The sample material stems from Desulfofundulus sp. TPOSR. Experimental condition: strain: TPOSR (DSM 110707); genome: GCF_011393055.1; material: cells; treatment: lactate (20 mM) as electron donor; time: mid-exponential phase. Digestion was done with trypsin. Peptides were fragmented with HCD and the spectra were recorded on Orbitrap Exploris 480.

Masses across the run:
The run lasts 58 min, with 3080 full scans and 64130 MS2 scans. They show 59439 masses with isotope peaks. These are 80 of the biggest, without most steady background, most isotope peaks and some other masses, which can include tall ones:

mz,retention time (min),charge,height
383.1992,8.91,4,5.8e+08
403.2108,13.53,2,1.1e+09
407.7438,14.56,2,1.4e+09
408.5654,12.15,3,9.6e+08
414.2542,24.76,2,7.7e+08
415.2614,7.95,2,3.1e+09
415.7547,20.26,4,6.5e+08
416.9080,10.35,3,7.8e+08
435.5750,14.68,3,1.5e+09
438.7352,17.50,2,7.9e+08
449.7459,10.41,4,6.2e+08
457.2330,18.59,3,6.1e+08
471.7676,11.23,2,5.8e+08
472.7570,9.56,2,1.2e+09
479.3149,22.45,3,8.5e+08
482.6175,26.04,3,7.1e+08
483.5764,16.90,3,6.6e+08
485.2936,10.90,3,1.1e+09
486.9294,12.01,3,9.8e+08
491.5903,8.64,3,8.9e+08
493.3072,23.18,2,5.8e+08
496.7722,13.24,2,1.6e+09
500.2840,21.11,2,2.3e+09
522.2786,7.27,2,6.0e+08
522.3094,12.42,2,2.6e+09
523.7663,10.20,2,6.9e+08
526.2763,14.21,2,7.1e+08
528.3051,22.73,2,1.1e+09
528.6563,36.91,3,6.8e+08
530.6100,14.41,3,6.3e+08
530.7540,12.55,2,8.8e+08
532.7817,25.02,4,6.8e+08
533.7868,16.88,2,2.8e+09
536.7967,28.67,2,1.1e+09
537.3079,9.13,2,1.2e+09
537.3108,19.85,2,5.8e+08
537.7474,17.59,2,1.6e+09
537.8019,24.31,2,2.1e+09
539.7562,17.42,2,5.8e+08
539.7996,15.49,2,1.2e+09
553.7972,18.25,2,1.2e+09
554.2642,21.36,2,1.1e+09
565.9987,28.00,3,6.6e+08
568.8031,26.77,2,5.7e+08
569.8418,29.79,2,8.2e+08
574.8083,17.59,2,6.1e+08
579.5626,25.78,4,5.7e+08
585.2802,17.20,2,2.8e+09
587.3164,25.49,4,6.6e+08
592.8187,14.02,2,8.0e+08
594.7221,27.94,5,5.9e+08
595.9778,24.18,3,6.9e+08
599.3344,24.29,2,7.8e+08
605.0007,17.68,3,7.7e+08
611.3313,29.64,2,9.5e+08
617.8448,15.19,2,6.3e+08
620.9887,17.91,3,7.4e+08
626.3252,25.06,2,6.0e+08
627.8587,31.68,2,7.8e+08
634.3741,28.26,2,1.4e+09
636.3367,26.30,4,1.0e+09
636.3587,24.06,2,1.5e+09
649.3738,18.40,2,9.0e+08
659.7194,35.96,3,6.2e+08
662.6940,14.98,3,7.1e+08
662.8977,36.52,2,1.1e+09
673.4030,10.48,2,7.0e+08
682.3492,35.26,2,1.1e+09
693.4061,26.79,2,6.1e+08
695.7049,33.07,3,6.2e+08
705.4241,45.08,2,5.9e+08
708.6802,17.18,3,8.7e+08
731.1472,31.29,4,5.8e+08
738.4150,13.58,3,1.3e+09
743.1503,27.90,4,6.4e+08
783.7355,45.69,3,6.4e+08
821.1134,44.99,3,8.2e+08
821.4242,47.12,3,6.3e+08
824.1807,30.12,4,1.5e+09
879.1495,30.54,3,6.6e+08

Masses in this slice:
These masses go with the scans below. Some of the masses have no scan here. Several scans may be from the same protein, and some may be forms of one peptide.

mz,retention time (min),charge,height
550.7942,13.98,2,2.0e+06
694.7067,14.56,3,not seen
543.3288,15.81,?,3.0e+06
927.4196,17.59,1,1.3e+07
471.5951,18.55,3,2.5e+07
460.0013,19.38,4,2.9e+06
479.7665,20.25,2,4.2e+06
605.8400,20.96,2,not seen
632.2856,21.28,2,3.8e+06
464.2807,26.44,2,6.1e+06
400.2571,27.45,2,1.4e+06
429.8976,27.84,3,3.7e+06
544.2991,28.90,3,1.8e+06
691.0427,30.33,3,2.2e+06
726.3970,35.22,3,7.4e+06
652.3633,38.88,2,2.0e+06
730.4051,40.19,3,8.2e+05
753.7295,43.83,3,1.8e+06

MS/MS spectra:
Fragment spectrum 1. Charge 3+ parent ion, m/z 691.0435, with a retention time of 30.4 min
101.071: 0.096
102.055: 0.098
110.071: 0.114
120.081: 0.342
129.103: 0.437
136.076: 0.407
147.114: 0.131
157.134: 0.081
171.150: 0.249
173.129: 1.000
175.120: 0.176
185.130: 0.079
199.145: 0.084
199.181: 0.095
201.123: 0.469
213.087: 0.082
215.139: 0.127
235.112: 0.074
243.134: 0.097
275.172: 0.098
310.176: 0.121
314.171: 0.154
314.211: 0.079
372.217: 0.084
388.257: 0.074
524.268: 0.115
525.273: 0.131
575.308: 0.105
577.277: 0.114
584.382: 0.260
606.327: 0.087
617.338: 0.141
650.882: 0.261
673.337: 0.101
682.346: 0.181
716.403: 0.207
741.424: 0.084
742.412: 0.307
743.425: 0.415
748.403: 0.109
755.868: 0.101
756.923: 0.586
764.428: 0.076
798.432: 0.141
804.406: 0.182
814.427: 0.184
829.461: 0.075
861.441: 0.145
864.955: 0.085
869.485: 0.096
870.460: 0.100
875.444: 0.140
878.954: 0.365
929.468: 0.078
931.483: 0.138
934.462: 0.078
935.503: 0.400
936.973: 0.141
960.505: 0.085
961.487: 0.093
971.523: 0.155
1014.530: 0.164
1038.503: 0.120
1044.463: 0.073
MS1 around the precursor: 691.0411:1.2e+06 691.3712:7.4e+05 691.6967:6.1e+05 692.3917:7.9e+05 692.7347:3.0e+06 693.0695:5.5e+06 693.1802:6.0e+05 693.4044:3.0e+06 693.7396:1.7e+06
Peptide call: SLLEDPDYRLFHPVIQK at M+1 - 99%
Protein: Wadjet protein JetD C-terminal domain-containing protein (SAMN02745219_02382, A0A1M6INT8, Desulfofundulus thermosubterraneus)
Fragment matches:
173.13	a2
756.92	y12 2+
201.12	b2
129.10	y1-H2O
136.08	Y immonium
935.50	y15 2+
878.95	y14 2+
120.08	F immonium
650.88	y10 2+
584.38	y5
814.43	y13 2+
147.11	y1
215.14	int LE-CO
110.07	H immonium
748.40	y12-NH3 2+
275.17	y2
102.06	E immonium
243.13	int LE
101.07	Q immonium
213.09	int DP
314.21	b3
388.26	y3

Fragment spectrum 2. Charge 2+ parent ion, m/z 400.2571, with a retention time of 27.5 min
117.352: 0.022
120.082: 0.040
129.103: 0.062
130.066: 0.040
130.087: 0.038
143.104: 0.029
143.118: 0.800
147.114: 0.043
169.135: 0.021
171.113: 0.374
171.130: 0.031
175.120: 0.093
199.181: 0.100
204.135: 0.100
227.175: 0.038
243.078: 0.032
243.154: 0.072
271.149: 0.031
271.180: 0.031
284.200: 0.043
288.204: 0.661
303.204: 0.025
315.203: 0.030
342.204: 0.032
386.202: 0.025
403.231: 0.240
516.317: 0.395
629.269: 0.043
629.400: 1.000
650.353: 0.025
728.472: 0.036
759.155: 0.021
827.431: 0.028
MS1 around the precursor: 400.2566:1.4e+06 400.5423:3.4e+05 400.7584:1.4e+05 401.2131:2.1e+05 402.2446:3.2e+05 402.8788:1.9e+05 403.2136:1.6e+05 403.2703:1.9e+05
Peptide call: AVILDLR - 65% / AVLLDIR - 30%
The I/L forms fit the peaks equally well.
Protein: Carboxyl-terminal processing protease (SAMN02745219_00570, A0A1M6C2D3, Desulfofundulus thermosubterraneus)
Fragment matches (top candidate):
629.40	y5
143.12	a2
288.20	y2
516.32	y4
171.11	b2
403.23	y3
199.18	int IL-CO
175.12	y1
284.20	b3
227.18	int IL
728.47	y6
342.20	int ILD
271.18	y2-NH3
315.20	y5 2+
386.20	y3-NH3

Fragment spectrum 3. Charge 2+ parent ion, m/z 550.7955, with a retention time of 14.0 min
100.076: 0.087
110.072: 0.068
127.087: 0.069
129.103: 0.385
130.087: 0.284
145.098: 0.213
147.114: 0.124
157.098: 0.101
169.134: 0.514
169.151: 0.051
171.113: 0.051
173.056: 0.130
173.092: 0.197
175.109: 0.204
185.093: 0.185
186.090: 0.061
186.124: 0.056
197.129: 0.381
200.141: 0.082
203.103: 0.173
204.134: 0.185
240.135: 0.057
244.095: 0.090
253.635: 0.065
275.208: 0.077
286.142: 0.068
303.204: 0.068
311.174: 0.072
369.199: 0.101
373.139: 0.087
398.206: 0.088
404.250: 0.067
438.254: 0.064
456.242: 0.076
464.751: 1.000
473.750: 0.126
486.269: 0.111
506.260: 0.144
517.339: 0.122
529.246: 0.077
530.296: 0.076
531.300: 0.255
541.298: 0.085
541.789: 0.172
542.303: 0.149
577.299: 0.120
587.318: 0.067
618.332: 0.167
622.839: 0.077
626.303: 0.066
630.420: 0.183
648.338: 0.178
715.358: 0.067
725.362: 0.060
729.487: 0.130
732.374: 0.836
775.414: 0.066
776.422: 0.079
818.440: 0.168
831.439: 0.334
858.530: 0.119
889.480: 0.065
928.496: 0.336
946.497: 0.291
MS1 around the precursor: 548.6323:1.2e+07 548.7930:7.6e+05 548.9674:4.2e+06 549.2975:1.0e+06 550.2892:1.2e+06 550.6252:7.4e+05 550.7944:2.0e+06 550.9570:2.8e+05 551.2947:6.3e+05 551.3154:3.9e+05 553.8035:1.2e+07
Peptide call: ATPVNSPMVGK - 99%
Protein: Biotin-requiring enzyme (SAMN02745219_02453, A0A1M6IYT0, Desulfofundulus thermosubterraneus)
Fragment matches:
464.75	y9 2+
732.37	y7
169.13	int PV-CO
129.10	y1-H2O
197.13	int PV
928.50	y9
831.44	y8
130.09	y1-NH3
531.30	y5
145.10	a2
173.09	b2
185.09	int SP
204.13	y2
541.79	precursor-H2O 2+
618.33	y6
147.11	y1
157.10	int VG
398.21	int PVNS
456.24	y9-NH3 2+
311.17	int PVN
303.20	y3
626.30	int PVNSPM
186.12	y2-H2O

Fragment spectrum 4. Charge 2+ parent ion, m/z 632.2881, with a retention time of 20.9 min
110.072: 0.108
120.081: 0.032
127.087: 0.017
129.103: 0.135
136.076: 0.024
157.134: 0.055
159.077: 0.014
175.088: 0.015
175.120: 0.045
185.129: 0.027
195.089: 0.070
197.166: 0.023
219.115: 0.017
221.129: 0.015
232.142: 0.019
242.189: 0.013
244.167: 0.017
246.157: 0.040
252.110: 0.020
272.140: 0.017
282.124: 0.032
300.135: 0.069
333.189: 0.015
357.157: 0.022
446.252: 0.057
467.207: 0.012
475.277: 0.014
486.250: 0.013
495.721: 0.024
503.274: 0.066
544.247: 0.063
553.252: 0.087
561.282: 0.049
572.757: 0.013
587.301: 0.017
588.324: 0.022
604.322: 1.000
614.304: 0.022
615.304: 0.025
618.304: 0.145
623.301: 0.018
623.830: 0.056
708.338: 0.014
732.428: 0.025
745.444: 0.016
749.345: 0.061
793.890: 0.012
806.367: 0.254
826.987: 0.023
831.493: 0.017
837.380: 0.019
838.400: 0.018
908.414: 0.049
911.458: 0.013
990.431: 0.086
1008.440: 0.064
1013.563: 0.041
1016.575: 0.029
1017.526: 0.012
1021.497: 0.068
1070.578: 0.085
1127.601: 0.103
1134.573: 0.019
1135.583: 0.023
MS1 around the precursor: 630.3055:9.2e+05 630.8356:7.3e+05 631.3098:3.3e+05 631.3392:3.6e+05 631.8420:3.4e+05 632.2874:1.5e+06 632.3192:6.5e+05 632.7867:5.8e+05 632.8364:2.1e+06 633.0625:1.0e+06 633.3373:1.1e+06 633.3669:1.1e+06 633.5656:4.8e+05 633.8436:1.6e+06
Peptide call: unidentified
Seems to contain ions of: KIIAEEFADAR, 2+, precursor 631.84. Ions: y1 175.12, b2 242.19, y2 246.16, y7 837.38, y8 908.41, b9 1017.53, y9 1021.50, y10 1134.57

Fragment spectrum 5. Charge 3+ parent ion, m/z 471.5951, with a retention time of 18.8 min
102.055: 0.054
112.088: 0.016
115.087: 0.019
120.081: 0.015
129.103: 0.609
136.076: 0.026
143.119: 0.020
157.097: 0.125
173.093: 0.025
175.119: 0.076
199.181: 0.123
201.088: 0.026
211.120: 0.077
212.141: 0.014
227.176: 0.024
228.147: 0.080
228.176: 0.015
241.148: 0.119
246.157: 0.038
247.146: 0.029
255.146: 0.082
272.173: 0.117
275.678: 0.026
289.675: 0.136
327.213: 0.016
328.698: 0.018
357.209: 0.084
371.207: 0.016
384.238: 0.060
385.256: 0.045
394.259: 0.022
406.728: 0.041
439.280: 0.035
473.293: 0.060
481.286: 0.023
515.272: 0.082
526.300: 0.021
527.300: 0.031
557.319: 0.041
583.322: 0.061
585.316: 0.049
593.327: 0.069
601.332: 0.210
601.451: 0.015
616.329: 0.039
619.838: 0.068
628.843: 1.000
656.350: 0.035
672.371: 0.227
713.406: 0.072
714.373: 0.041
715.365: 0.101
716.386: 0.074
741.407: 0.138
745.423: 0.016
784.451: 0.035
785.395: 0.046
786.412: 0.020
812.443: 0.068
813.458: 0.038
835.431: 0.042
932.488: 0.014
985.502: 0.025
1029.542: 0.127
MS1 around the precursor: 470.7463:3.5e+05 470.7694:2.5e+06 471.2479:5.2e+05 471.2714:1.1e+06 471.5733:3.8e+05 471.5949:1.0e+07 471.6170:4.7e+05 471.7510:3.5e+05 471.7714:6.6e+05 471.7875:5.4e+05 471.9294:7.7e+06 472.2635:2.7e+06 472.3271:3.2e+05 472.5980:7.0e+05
Peptide call: GVARPW[Oxidation]DVELVR - 35%
Protein: a variant or close relative of Carboxyl-terminal processing protease (SAMN02745219_00570, A0A1M6C2D3, Desulfofundulus thermosubterraneus), if the peptide is right
Fragment matches:
628.84	y10 2+
129.10	a2
1029.54	y8
157.10	b2
241.15	b5 2+
515.27	y8 2+
228.15	int AR
175.12	y1
593.33	y9 2+
619.84	b11 2+
384.24	b4
102.06	E immonium
481.29	b5
327.21	int VAR
112.09	R-NH3 immonium
932.49	y7

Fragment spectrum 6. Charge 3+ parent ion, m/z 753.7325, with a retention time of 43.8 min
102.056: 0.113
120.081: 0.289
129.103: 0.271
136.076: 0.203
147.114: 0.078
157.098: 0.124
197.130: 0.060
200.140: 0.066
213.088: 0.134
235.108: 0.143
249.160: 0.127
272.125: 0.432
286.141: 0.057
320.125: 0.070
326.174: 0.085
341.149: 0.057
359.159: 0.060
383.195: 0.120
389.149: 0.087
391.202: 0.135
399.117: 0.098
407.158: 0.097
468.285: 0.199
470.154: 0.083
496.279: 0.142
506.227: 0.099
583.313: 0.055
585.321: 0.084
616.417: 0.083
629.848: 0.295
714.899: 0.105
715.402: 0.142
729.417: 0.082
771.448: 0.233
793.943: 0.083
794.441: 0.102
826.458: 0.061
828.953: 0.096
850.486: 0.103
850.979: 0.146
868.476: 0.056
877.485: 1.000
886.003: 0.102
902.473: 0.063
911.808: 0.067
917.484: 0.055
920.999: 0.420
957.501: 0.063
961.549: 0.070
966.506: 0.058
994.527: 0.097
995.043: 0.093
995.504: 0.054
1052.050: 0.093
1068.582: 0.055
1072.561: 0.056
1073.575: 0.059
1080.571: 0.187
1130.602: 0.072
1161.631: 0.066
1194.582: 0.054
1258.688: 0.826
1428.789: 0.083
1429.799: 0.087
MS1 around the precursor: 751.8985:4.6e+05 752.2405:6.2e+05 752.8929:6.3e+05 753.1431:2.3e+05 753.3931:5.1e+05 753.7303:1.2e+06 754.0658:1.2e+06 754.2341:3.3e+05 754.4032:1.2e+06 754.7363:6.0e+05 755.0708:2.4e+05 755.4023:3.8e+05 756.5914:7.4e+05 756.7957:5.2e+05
Peptide call: VGDFSPDLGLPAEMVDRLTVK - 99%
Protein: Wadjet protein JetD C-terminal domain-containing protein (SAMN02745219_02382, A0A1M6INT8, Desulfofundulus thermosubterraneus)
Fragment matches:
877.49	y16 2+
1258.69	y11
272.13	b3
921.00	y17 2+
629.85	y11 2+
120.08	F immonium
129.10	a2
771.45	y14 2+
1080.57	y20 2+
235.11	int FS
715.40	y13 2+ isotope
496.28	int PDLGL
213.09	int PD
157.10	b2
383.20	int PDLG
102.06	E immonium
714.90	y13 2+
506.23	b5
407.16	int GDFS
994.53	y18 2+
828.95	y15 2+
1052.05	y19 2+
1429.80	y13 isotope
326.17	int PDL
616.42	y5
1428.79	y13
147.11	y1
961.55	y8
320.13	int GDF
1161.63	y10
1073.58	y9-NH3
286.14	int DLG
868.48	y16-H2O 2+

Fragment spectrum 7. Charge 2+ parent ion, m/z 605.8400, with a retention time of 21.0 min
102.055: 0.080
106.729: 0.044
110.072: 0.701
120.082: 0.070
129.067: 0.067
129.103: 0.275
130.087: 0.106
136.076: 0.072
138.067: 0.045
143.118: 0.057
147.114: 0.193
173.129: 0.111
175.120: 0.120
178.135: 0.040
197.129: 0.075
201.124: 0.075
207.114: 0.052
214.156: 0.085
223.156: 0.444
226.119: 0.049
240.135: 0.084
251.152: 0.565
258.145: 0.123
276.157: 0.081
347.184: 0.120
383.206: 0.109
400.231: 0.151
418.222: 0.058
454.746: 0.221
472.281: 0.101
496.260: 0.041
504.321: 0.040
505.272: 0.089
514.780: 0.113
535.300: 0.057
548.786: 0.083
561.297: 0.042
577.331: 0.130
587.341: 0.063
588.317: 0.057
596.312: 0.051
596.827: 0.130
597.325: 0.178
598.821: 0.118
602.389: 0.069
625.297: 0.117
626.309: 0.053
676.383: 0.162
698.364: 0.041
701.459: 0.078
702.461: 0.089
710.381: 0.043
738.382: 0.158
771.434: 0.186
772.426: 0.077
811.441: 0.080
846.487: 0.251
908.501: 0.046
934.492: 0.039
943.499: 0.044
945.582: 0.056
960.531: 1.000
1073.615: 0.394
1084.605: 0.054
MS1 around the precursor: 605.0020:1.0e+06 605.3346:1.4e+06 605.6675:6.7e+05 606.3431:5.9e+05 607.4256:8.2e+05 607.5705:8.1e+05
Peptide call: HLNGLYLPQR - 99%
Protein: ABC transporter ATP-binding protein (SAMN02745219_03426, A0A1M6MGD6, Desulfofundulus thermosubterraneus)
Fragment matches:
960.53	y8
110.07	H immonium
251.15	b2
223.16	a2
1073.62	y9
846.49	y7
597.33	precursor-NH3 2+
676.38	y5
400.23	y3
175.12	y1
347.18	b3-H2O
383.21	y3-NH3
811.44	b7
136.08	Y immonium
535.30	b5
226.12	int PQ
908.50	b8
943.50	y8-NH3
698.36	b6

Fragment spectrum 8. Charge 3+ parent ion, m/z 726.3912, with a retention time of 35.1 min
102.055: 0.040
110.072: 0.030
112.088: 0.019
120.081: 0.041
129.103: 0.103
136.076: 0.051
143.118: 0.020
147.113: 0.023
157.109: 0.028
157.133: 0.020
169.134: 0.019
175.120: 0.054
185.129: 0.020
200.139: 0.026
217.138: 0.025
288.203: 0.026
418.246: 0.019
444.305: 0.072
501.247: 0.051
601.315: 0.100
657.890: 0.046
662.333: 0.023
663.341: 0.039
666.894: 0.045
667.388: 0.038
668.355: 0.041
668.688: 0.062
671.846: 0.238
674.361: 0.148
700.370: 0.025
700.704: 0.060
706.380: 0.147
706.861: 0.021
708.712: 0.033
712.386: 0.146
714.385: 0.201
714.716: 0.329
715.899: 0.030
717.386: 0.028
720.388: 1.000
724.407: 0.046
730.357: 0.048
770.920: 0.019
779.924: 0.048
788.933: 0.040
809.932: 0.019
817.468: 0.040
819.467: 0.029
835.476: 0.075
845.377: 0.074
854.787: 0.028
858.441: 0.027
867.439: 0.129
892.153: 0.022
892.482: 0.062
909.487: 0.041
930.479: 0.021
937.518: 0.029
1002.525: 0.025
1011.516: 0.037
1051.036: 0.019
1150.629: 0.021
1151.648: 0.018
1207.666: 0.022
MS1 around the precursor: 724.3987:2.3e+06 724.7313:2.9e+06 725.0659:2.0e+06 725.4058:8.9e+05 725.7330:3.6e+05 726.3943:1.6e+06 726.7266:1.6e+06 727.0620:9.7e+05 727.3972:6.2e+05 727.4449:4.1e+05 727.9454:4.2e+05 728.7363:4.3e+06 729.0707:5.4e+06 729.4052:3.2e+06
Peptide call: RVMVDEDRLLDYLDRIR - 99%
Protein: ATPase (SAMN02745219_02880, A0A1M6KGH9, Desulfofundulus thermosubterraneus)
Fragment matches:
720.39	precursor-H2O 3+
671.85	b11 2+
674.36	y16 3+
867.44	b14 2+
601.32	b5
835.48	y6
845.38	b7
444.31	y3
175.12	y1
501.25	b8 2+
136.08	Y immonium
779.92	y12-H2O 2+
730.36	b6
657.89	y10-H2O 2+
724.41	y11 2+
666.89	y10 2+
120.08	b2-NH3 2+
817.47	y6-H2O
102.06	E immonium
788.93	y12 2+
663.34	b11-NH3 2+
715.90	y11-NH3 2+
157.11	y1-H2O
288.20	y2
1002.53	y16-NH3 2+
418.25	y6 2+
112.09	R-NH3 immonium

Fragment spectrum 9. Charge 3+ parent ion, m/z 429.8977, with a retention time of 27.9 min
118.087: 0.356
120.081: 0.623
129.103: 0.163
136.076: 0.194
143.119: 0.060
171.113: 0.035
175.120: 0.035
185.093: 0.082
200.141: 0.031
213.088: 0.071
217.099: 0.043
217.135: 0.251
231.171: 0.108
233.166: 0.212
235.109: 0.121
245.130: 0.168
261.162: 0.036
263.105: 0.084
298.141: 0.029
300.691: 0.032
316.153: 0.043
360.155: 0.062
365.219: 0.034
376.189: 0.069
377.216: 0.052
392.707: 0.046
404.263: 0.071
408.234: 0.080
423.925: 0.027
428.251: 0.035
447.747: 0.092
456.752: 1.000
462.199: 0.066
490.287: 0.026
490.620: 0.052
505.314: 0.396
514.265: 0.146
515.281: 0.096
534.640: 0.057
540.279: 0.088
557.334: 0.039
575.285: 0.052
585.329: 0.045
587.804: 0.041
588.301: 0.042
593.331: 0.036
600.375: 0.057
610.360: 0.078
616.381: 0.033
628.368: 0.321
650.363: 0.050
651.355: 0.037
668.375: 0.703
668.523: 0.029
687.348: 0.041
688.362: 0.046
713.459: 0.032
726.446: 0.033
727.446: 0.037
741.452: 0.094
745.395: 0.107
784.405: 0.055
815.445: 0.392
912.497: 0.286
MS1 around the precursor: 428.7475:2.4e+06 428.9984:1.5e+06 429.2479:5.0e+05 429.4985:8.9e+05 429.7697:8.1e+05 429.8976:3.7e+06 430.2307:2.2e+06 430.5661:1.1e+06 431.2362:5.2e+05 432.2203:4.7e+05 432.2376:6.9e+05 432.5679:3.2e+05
Peptide call: IFDPFYTTRK - 99%
Protein: histidine kinase (SAMN02745219_00278, A0A1M6B299, Desulfofundulus thermosubterraneus)
Fragment matches:
456.75	y7 2+
668.38	y5
120.08	F immonium
505.31	y4
815.45	y6
912.50	y7
217.14	int PF-CO
233.17	a2
136.08	Y immonium
245.13	int PF
129.10	y1-H2O
514.27	y8 2+
235.11	int FD-CO
447.75	y7-H2O 2+
263.11	int FD
185.09	int DP-CO
213.09	int DP
404.26	y3
376.19	b3
360.16	int FDP
650.36	y5-H2O
588.30	y9 2+ isotope
587.80	y9 2+
651.36	y5-NH3
261.16	b2

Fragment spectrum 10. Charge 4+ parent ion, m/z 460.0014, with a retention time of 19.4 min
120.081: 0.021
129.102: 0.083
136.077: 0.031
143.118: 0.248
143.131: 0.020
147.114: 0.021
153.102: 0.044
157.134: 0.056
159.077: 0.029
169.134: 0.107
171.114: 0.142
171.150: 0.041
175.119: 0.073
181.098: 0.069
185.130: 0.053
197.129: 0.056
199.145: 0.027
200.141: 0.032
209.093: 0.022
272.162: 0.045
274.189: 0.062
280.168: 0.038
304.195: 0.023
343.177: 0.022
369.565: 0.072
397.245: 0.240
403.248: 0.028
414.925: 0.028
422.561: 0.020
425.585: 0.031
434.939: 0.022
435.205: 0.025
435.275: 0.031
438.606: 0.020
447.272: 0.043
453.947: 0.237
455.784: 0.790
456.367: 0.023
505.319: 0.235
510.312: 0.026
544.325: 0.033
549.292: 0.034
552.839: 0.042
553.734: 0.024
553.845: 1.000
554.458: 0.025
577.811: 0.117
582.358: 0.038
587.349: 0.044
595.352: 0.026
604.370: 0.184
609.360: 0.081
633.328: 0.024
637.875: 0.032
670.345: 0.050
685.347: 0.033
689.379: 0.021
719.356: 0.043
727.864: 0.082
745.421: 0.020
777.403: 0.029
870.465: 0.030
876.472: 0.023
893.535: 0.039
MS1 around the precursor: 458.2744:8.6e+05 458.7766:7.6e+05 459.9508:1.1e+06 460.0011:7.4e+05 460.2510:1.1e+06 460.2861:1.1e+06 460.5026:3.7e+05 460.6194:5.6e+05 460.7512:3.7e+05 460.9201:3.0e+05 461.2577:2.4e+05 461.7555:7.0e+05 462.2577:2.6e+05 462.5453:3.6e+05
Peptide call: IAVVDGQGGGIGKHIMER - 90%
Protein: DUF3842 family protein (GFC01_11425, A0A6N7IUQ9, Desulfofundulus thermobenzoicus)
Fragment matches:
577.81	y11 2+
727.86	y14 2+
175.12	y1
157.13	a2
185.13	b2
670.35	y13 2+
719.36	y14-NH3 2+
685.35	y5
870.47	y7
777.40	y15 2+
435.21	y3
633.33	y12-NH3 2+
343.18	y5 2+

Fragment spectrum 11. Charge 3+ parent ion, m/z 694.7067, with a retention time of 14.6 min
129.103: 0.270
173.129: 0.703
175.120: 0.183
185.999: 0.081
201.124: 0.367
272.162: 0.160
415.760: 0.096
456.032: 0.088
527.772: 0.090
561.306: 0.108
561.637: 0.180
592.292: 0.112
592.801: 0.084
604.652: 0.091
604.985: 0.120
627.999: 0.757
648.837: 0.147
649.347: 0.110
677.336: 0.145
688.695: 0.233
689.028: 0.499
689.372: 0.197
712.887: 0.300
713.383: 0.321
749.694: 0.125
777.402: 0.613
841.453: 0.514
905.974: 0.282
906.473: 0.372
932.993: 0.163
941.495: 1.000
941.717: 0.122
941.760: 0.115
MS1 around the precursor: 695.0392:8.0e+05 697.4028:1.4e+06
Peptide call: SIAEKEKLEEQLHRSER - 99%
Protein: histidine kinase (SAMN02745219_00278, A0A1M6B299, Desulfofundulus thermosubterraneus)
Fragment matches:
941.50	y15 2+
628.00	y15 3+
173.13	a2
777.40	y12 2+
841.45	y13 2+
689.03	precursor-NH3 3+
906.47	y14 2+ isotope
201.12	b2
713.38	y11 2+ isotope
712.89	y11 2+
905.97	y14 2+
688.70	precursor-H2O 3+
175.12	y1
932.99	y15-NH3 2+
272.16	b3
648.84	y10 2+
592.29	y9 2+
527.77	y8 2+

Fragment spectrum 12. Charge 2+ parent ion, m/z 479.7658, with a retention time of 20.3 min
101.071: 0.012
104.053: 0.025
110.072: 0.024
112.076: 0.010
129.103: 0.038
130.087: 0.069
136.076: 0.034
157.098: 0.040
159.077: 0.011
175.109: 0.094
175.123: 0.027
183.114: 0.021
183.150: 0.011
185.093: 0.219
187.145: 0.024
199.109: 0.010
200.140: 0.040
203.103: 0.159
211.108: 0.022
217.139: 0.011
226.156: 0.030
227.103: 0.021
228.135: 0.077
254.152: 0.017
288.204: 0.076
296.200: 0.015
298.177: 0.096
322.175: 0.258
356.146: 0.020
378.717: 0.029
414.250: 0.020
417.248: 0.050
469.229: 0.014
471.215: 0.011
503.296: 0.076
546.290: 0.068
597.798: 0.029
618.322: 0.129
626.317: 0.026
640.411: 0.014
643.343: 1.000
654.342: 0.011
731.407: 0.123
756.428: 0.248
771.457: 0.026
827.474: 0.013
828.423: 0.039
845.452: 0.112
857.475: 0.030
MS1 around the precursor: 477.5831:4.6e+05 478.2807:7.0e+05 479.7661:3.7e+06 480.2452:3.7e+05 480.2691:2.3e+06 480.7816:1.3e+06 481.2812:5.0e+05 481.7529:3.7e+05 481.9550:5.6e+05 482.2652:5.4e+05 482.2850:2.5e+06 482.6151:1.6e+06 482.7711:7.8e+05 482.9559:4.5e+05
Peptide call: TTLPEELR - 65% / TTLPEEIR - 35%
The I/L forms fit the peaks equally well.
Protein: ATPase (SAMN02745219_02880, A0A1M6KGH9, Desulfofundulus thermosubterraneus)
Fragment matches (top candidate):
643.34	y5
322.18	y5 2+
756.43	y6
185.09	b2-H2O
203.10	b2
298.18	b3-H2O
175.11	a2
288.20	y2
546.29	y4
417.25	y3
857.48	y7
378.72	y6 2+
626.32	y5-NH3
227.10	int PE
356.15	int PEE
469.23	int LPEE
199.11	int PE-CO

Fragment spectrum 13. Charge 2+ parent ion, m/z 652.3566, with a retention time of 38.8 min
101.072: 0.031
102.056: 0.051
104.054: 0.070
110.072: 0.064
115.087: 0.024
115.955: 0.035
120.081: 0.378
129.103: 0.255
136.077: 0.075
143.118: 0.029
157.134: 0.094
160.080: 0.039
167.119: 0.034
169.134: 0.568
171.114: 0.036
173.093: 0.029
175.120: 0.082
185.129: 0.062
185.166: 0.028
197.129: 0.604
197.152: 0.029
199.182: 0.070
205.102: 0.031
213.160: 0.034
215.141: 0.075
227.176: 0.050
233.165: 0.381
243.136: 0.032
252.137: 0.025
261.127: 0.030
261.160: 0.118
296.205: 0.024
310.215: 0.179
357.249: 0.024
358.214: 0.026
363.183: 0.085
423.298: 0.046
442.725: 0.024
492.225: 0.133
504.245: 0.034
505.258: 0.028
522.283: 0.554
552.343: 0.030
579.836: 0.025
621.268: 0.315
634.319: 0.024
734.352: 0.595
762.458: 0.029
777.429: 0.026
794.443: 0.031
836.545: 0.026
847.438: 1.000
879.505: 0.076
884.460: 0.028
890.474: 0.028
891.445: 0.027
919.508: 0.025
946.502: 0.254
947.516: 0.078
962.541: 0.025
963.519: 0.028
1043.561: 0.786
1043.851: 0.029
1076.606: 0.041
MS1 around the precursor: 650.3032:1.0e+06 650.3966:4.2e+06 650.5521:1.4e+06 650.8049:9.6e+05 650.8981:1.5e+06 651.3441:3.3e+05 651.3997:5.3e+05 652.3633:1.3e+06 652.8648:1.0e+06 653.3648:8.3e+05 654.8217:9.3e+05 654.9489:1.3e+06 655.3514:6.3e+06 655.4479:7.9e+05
Peptide call: FLPVILEEGMR - 90%
Protein: Uncharacterized protein (SAMN02745219_02484, A0A1M6J1J7, Desulfofundulus thermosubterraneus)
Fragment matches:
847.44	y7
1043.56	y9
197.13	int PV
734.35	y6
169.13	int PV-CO
522.28	y9 2+
233.17	a2
120.08	F immonium
621.27	y5
946.50	y8
310.22	int LPV
492.23	y4
261.16	b2
363.18	y3
175.12	y1
215.14	int LE-CO
199.18	int IL-CO
104.05	M immonium
102.06	E immonium
227.18	int IL
423.30	int LPVI
213.16	int VI
243.14	int LE
552.34	int PVILE
185.17	int VI-CO
358.21	b3

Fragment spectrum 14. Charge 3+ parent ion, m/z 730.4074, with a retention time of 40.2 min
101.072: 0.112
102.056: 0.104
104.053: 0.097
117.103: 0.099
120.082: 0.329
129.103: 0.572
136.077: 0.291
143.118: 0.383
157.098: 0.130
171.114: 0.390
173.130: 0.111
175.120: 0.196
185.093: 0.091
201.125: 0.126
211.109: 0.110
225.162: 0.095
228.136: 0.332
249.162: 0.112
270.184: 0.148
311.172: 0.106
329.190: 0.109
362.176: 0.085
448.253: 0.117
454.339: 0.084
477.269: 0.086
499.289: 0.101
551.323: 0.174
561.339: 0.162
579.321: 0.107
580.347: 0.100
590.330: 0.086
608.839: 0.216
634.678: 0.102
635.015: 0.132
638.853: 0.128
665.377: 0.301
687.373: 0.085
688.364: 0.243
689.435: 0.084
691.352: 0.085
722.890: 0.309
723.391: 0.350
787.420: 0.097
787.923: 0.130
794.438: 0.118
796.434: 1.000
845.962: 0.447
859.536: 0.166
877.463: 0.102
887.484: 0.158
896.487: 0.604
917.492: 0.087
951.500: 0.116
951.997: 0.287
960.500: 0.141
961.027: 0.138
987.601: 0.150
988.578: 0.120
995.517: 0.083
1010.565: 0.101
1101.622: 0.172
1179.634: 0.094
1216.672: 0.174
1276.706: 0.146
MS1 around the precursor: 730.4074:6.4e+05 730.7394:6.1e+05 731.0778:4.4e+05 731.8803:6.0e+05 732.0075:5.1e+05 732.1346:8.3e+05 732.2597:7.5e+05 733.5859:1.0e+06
Peptide call: GIVQTVFDLDNGAGLKLTTAR - 99%
Protein: Carboxyl-terminal processing protease (SAMN02745219_00570, A0A1M6C2D3, Desulfofundulus thermosubterraneus)
Fragment matches:
796.43	y15 2+
896.49	y17 2+
845.96	y16 2+
171.11	b2
143.12	a2
723.39	y14 2+ isotope
228.14	int VQ
120.08	F immonium
722.89	y14 2+
665.38	y13 2+
952.00	y18-NH3 2+
608.84	y12 2+
175.12	y1
551.32	y11 2+
1216.67	y12
859.54	y8
561.34	y5
887.48	y17-H2O 2+
987.60	y10
270.18	b3
787.92	y15-NH3 2+
201.13	int TV
448.25	y4
951.50	y18-H2O 2+
101.07	Q immonium
173.13	int TV-CO
329.19	y3-H2O
499.29	b5
580.35	b6-H2O
787.42	y15-H2O 2+
689.44	y6

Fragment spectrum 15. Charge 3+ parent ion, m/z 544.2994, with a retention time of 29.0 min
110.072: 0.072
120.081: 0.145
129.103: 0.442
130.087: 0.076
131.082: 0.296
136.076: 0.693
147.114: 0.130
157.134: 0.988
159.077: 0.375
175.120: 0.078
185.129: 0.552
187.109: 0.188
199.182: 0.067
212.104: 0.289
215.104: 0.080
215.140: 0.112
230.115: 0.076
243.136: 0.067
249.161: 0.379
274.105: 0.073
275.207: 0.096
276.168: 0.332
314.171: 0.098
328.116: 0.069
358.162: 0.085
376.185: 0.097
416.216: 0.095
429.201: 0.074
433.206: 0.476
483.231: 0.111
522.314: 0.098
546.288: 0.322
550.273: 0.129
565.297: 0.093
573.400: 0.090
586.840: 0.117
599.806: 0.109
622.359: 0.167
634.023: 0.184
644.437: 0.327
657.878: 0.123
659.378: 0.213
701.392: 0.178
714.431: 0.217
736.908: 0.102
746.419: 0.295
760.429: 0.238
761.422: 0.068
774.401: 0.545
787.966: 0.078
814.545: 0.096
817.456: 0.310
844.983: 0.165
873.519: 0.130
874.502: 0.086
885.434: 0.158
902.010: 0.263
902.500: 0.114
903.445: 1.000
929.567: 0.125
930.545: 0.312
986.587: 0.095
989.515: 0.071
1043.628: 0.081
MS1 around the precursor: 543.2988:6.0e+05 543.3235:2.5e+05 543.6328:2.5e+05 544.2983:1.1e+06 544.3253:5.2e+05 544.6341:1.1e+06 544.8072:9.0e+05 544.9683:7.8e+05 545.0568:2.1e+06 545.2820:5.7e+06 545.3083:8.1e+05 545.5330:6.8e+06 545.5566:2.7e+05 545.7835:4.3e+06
Peptide call: ASASAAEILAGAVKDTR - 99%
Protein: Carboxyl-terminal processing protease (SAMN02745219_00570, A0A1M6C2D3, Desulfofundulus thermosubterraneus)
Fragment matches:
159.08	b2
276.17	y2
930.55	y9
817.46	y8
131.08	a2
746.42	y7
212.10	b3-H2O
701.39	y14 2+
622.36	y12 2+
657.88	y13 2+
586.84	y11 2+
736.91	y15 2+
522.31	y10 2+
314.17	int AEI
1043.63	y10
175.12	y1
230.12	b3

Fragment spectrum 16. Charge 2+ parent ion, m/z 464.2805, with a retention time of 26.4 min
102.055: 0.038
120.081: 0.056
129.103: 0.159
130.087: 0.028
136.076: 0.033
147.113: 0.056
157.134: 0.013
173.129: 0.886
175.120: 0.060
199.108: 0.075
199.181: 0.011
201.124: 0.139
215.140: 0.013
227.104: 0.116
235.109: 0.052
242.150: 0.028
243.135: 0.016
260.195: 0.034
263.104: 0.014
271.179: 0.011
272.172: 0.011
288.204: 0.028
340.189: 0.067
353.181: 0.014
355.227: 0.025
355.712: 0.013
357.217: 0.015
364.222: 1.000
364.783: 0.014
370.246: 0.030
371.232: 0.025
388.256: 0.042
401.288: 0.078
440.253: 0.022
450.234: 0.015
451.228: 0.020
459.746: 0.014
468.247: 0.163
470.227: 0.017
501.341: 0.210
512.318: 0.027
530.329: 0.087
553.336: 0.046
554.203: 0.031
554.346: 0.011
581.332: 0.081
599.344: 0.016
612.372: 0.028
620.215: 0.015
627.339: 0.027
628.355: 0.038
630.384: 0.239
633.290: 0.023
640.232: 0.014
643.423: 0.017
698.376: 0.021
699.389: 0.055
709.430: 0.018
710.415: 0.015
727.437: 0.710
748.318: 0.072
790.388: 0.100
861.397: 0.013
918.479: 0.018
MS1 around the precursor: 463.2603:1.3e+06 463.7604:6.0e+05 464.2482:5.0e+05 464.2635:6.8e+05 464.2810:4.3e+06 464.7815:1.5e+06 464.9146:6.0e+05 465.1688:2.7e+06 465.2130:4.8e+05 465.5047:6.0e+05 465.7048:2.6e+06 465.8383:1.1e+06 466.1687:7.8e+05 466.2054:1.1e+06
Peptide call: SLPELQLK - 99%
Protein: ABC transporter ATP-binding protein (SAMN02745219_03426, A0A1M6MGD6, Desulfofundulus thermosubterraneus)
Fragment matches:
364.22	y6 2+
173.13	a2
727.44	y6
630.38	y5
501.34	y4
468.25	int PELQ
129.10	y1-H2O
201.12	b2
227.10	int PE
581.33	int PELQL
199.11	int PE-CO
340.19	int LPE
147.11	y1
388.26	y3
102.06	E immonium
260.20	y2
370.25	y3-H2O
242.15	int LQ
130.09	y1-NH3
612.37	y5-H2O
371.23	y3-NH3
709.43	y6-H2O
243.14	int EL
710.42	y6-NH3
355.71	y6-NH3 2+
215.14	int EL-CO

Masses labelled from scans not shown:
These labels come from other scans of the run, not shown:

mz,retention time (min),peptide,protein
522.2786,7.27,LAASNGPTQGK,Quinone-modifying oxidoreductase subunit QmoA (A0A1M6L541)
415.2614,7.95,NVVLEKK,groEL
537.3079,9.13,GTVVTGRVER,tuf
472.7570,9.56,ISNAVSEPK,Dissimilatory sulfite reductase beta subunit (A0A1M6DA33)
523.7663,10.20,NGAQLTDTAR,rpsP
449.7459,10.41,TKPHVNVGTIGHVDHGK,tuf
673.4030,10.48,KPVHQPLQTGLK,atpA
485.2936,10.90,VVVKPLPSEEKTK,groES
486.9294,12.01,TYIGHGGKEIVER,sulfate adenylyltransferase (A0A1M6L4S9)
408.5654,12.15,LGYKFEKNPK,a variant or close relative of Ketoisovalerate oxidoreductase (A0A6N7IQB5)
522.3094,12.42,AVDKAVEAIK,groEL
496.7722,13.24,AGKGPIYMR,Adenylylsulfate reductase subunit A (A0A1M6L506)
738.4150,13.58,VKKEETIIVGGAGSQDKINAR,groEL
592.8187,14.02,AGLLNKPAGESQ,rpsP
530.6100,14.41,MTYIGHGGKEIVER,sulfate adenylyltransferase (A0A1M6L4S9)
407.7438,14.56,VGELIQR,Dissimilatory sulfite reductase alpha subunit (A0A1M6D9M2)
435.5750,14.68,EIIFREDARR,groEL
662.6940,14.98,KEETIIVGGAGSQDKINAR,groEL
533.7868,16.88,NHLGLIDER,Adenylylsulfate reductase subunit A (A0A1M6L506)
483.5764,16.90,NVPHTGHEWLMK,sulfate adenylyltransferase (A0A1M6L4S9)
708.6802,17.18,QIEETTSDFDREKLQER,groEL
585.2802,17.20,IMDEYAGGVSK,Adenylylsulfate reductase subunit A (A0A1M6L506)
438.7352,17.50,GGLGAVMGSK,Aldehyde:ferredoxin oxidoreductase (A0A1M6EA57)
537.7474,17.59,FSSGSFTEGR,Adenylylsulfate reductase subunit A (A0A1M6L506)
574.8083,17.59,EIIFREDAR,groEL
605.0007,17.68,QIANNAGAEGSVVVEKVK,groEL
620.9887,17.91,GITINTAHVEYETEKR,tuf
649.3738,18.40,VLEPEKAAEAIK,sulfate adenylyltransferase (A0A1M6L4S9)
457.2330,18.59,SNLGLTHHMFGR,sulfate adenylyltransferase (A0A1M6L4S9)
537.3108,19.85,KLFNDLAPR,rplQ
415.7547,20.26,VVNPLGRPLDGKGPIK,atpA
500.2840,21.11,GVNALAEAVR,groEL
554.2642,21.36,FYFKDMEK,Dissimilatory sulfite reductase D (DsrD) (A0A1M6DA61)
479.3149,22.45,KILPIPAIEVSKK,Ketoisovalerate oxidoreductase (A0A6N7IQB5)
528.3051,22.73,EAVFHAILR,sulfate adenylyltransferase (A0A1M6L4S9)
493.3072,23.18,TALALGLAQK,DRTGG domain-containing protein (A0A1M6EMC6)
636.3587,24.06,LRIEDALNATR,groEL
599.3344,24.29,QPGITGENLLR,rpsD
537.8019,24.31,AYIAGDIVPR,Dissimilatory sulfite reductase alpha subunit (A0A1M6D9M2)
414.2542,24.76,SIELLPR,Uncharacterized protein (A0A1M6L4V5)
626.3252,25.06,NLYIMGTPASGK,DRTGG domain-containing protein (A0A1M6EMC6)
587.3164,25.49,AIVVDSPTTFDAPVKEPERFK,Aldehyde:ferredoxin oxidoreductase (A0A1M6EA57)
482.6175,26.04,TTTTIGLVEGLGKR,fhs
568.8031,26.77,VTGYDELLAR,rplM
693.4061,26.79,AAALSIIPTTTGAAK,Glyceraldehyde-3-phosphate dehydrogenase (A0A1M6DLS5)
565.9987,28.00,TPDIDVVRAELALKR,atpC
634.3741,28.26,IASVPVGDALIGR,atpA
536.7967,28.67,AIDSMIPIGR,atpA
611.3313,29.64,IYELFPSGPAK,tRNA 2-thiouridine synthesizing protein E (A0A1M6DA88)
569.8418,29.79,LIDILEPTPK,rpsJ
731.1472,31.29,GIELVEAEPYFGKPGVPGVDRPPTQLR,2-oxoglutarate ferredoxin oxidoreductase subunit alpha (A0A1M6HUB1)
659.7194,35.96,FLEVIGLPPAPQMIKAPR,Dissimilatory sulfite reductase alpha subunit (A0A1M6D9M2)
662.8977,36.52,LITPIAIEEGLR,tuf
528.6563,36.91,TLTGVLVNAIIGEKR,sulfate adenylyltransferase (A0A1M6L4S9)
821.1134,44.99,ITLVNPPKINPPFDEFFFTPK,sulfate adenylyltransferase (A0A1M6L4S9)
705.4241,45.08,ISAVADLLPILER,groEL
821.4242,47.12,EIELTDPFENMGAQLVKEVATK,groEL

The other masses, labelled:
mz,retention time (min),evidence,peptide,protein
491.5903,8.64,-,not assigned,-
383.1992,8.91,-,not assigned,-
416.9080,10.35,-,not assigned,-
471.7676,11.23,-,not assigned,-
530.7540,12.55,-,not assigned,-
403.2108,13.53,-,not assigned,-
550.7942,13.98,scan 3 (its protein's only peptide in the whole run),ATPVNSPMVGK,Biotin-requiring enzyme (A0A1M6IYT0) (rests on one peptide)
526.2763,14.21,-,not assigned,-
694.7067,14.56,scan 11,SIAEKEKLEEQLHRSER,histidine kinase (A0A1M6B299)
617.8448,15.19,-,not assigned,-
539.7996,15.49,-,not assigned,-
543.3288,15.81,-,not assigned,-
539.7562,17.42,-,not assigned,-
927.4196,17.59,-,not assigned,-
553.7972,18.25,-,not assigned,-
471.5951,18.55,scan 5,GVARPW[Oxidation]DVELVR (only a guess),"a variant or close relative of Carboxyl-terminal processing protease (A0A1M6C2D3), if the peptide is right"
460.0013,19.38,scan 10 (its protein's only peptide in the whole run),IAVVDGQGGGIGKHIMER,DUF3842 family protein (A0A6N7IUQ9) (rests on one peptide)
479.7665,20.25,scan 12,TTLPEELR (I or L uncertain),ATPase (A0A1M6KGH9)
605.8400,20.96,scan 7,HLNGLYLPQR,ABC transporter ATP-binding protein (A0A1M6MGD6)
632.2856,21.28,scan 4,not assigned,-
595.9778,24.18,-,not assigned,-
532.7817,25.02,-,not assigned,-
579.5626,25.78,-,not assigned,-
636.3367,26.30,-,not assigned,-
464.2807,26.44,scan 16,SLPELQLK,ABC transporter ATP-binding protein (A0A1M6MGD6)
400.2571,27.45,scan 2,AVILDLR (I or L uncertain),Carboxyl-terminal processing protease (A0A1M6C2D3)
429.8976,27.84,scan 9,IFDPFYTTRK,histidine kinase (A0A1M6B299)
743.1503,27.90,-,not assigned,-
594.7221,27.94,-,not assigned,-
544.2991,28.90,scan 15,ASASAAEILAGAVKDTR,Carboxyl-terminal processing protease (A0A1M6C2D3)
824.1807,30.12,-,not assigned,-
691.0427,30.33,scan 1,SLLEDPDYRLFHPVIQK at M+1,Wadjet protein JetD C-terminal domain-containing protein (A0A1M6INT8)
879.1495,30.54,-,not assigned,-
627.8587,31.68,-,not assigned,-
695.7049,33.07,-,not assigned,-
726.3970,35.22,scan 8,RVMVDEDRLLDYLDRIR,ATPase (A0A1M6KGH9)
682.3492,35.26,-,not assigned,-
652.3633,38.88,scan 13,FLPVILEEGMR,Uncharacterized protein (A0A1M6J1J7)
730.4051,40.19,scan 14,GIVQTVFDLDNGAGLKLTTAR,Carboxyl-terminal processing protease (A0A1M6C2D3)
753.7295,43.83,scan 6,VGDFSPDLGLPAEMVDRLTVK,Wadjet protein JetD C-terminal domain-containing protein (A0A1M6INT8)
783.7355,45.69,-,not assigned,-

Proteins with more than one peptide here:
- Scans 1 and 6: 2 peptides of Wadjet protein JetD C-terminal domain-containing protein (SAMN02745219_02382, A0A1M6INT8, Desulfofundulus thermosubterraneus). These scans cover residues 258-278 and 393-409 of its 436 residues.
- Scans 2, 14 and 15: 3 peptides of Carboxyl-terminal processing protease (SAMN02745219_00570, A0A1M6C2D3, Desulfofundulus thermosubterraneus). These scans cover residues 232-238, 292-308 and 321-341 of its 388 residues. Scan 5 may belong here too.
- Scans 7 and 16: 2 peptides of ABC transporter ATP-binding protein (SAMN02745219_03426, A0A1M6MGD6, Desulfofundulus thermosubterraneus). These scans cover residues 50-59 and 247-254 of its 276 residues.
- Scans 8 and 12: 2 peptides of ATPase (SAMN02745219_02880, A0A1M6KGH9, Desulfofundulus thermosubterraneus). These scans cover residues 25-49 of its 160 residues.
- Scans 9 and 11: 2 peptides of histidine kinase (SAMN02745219_00278, A0A1M6B299, Desulfofundulus thermosubterraneus). These scans cover residues 271-287 and 454-463 of its 518 residues.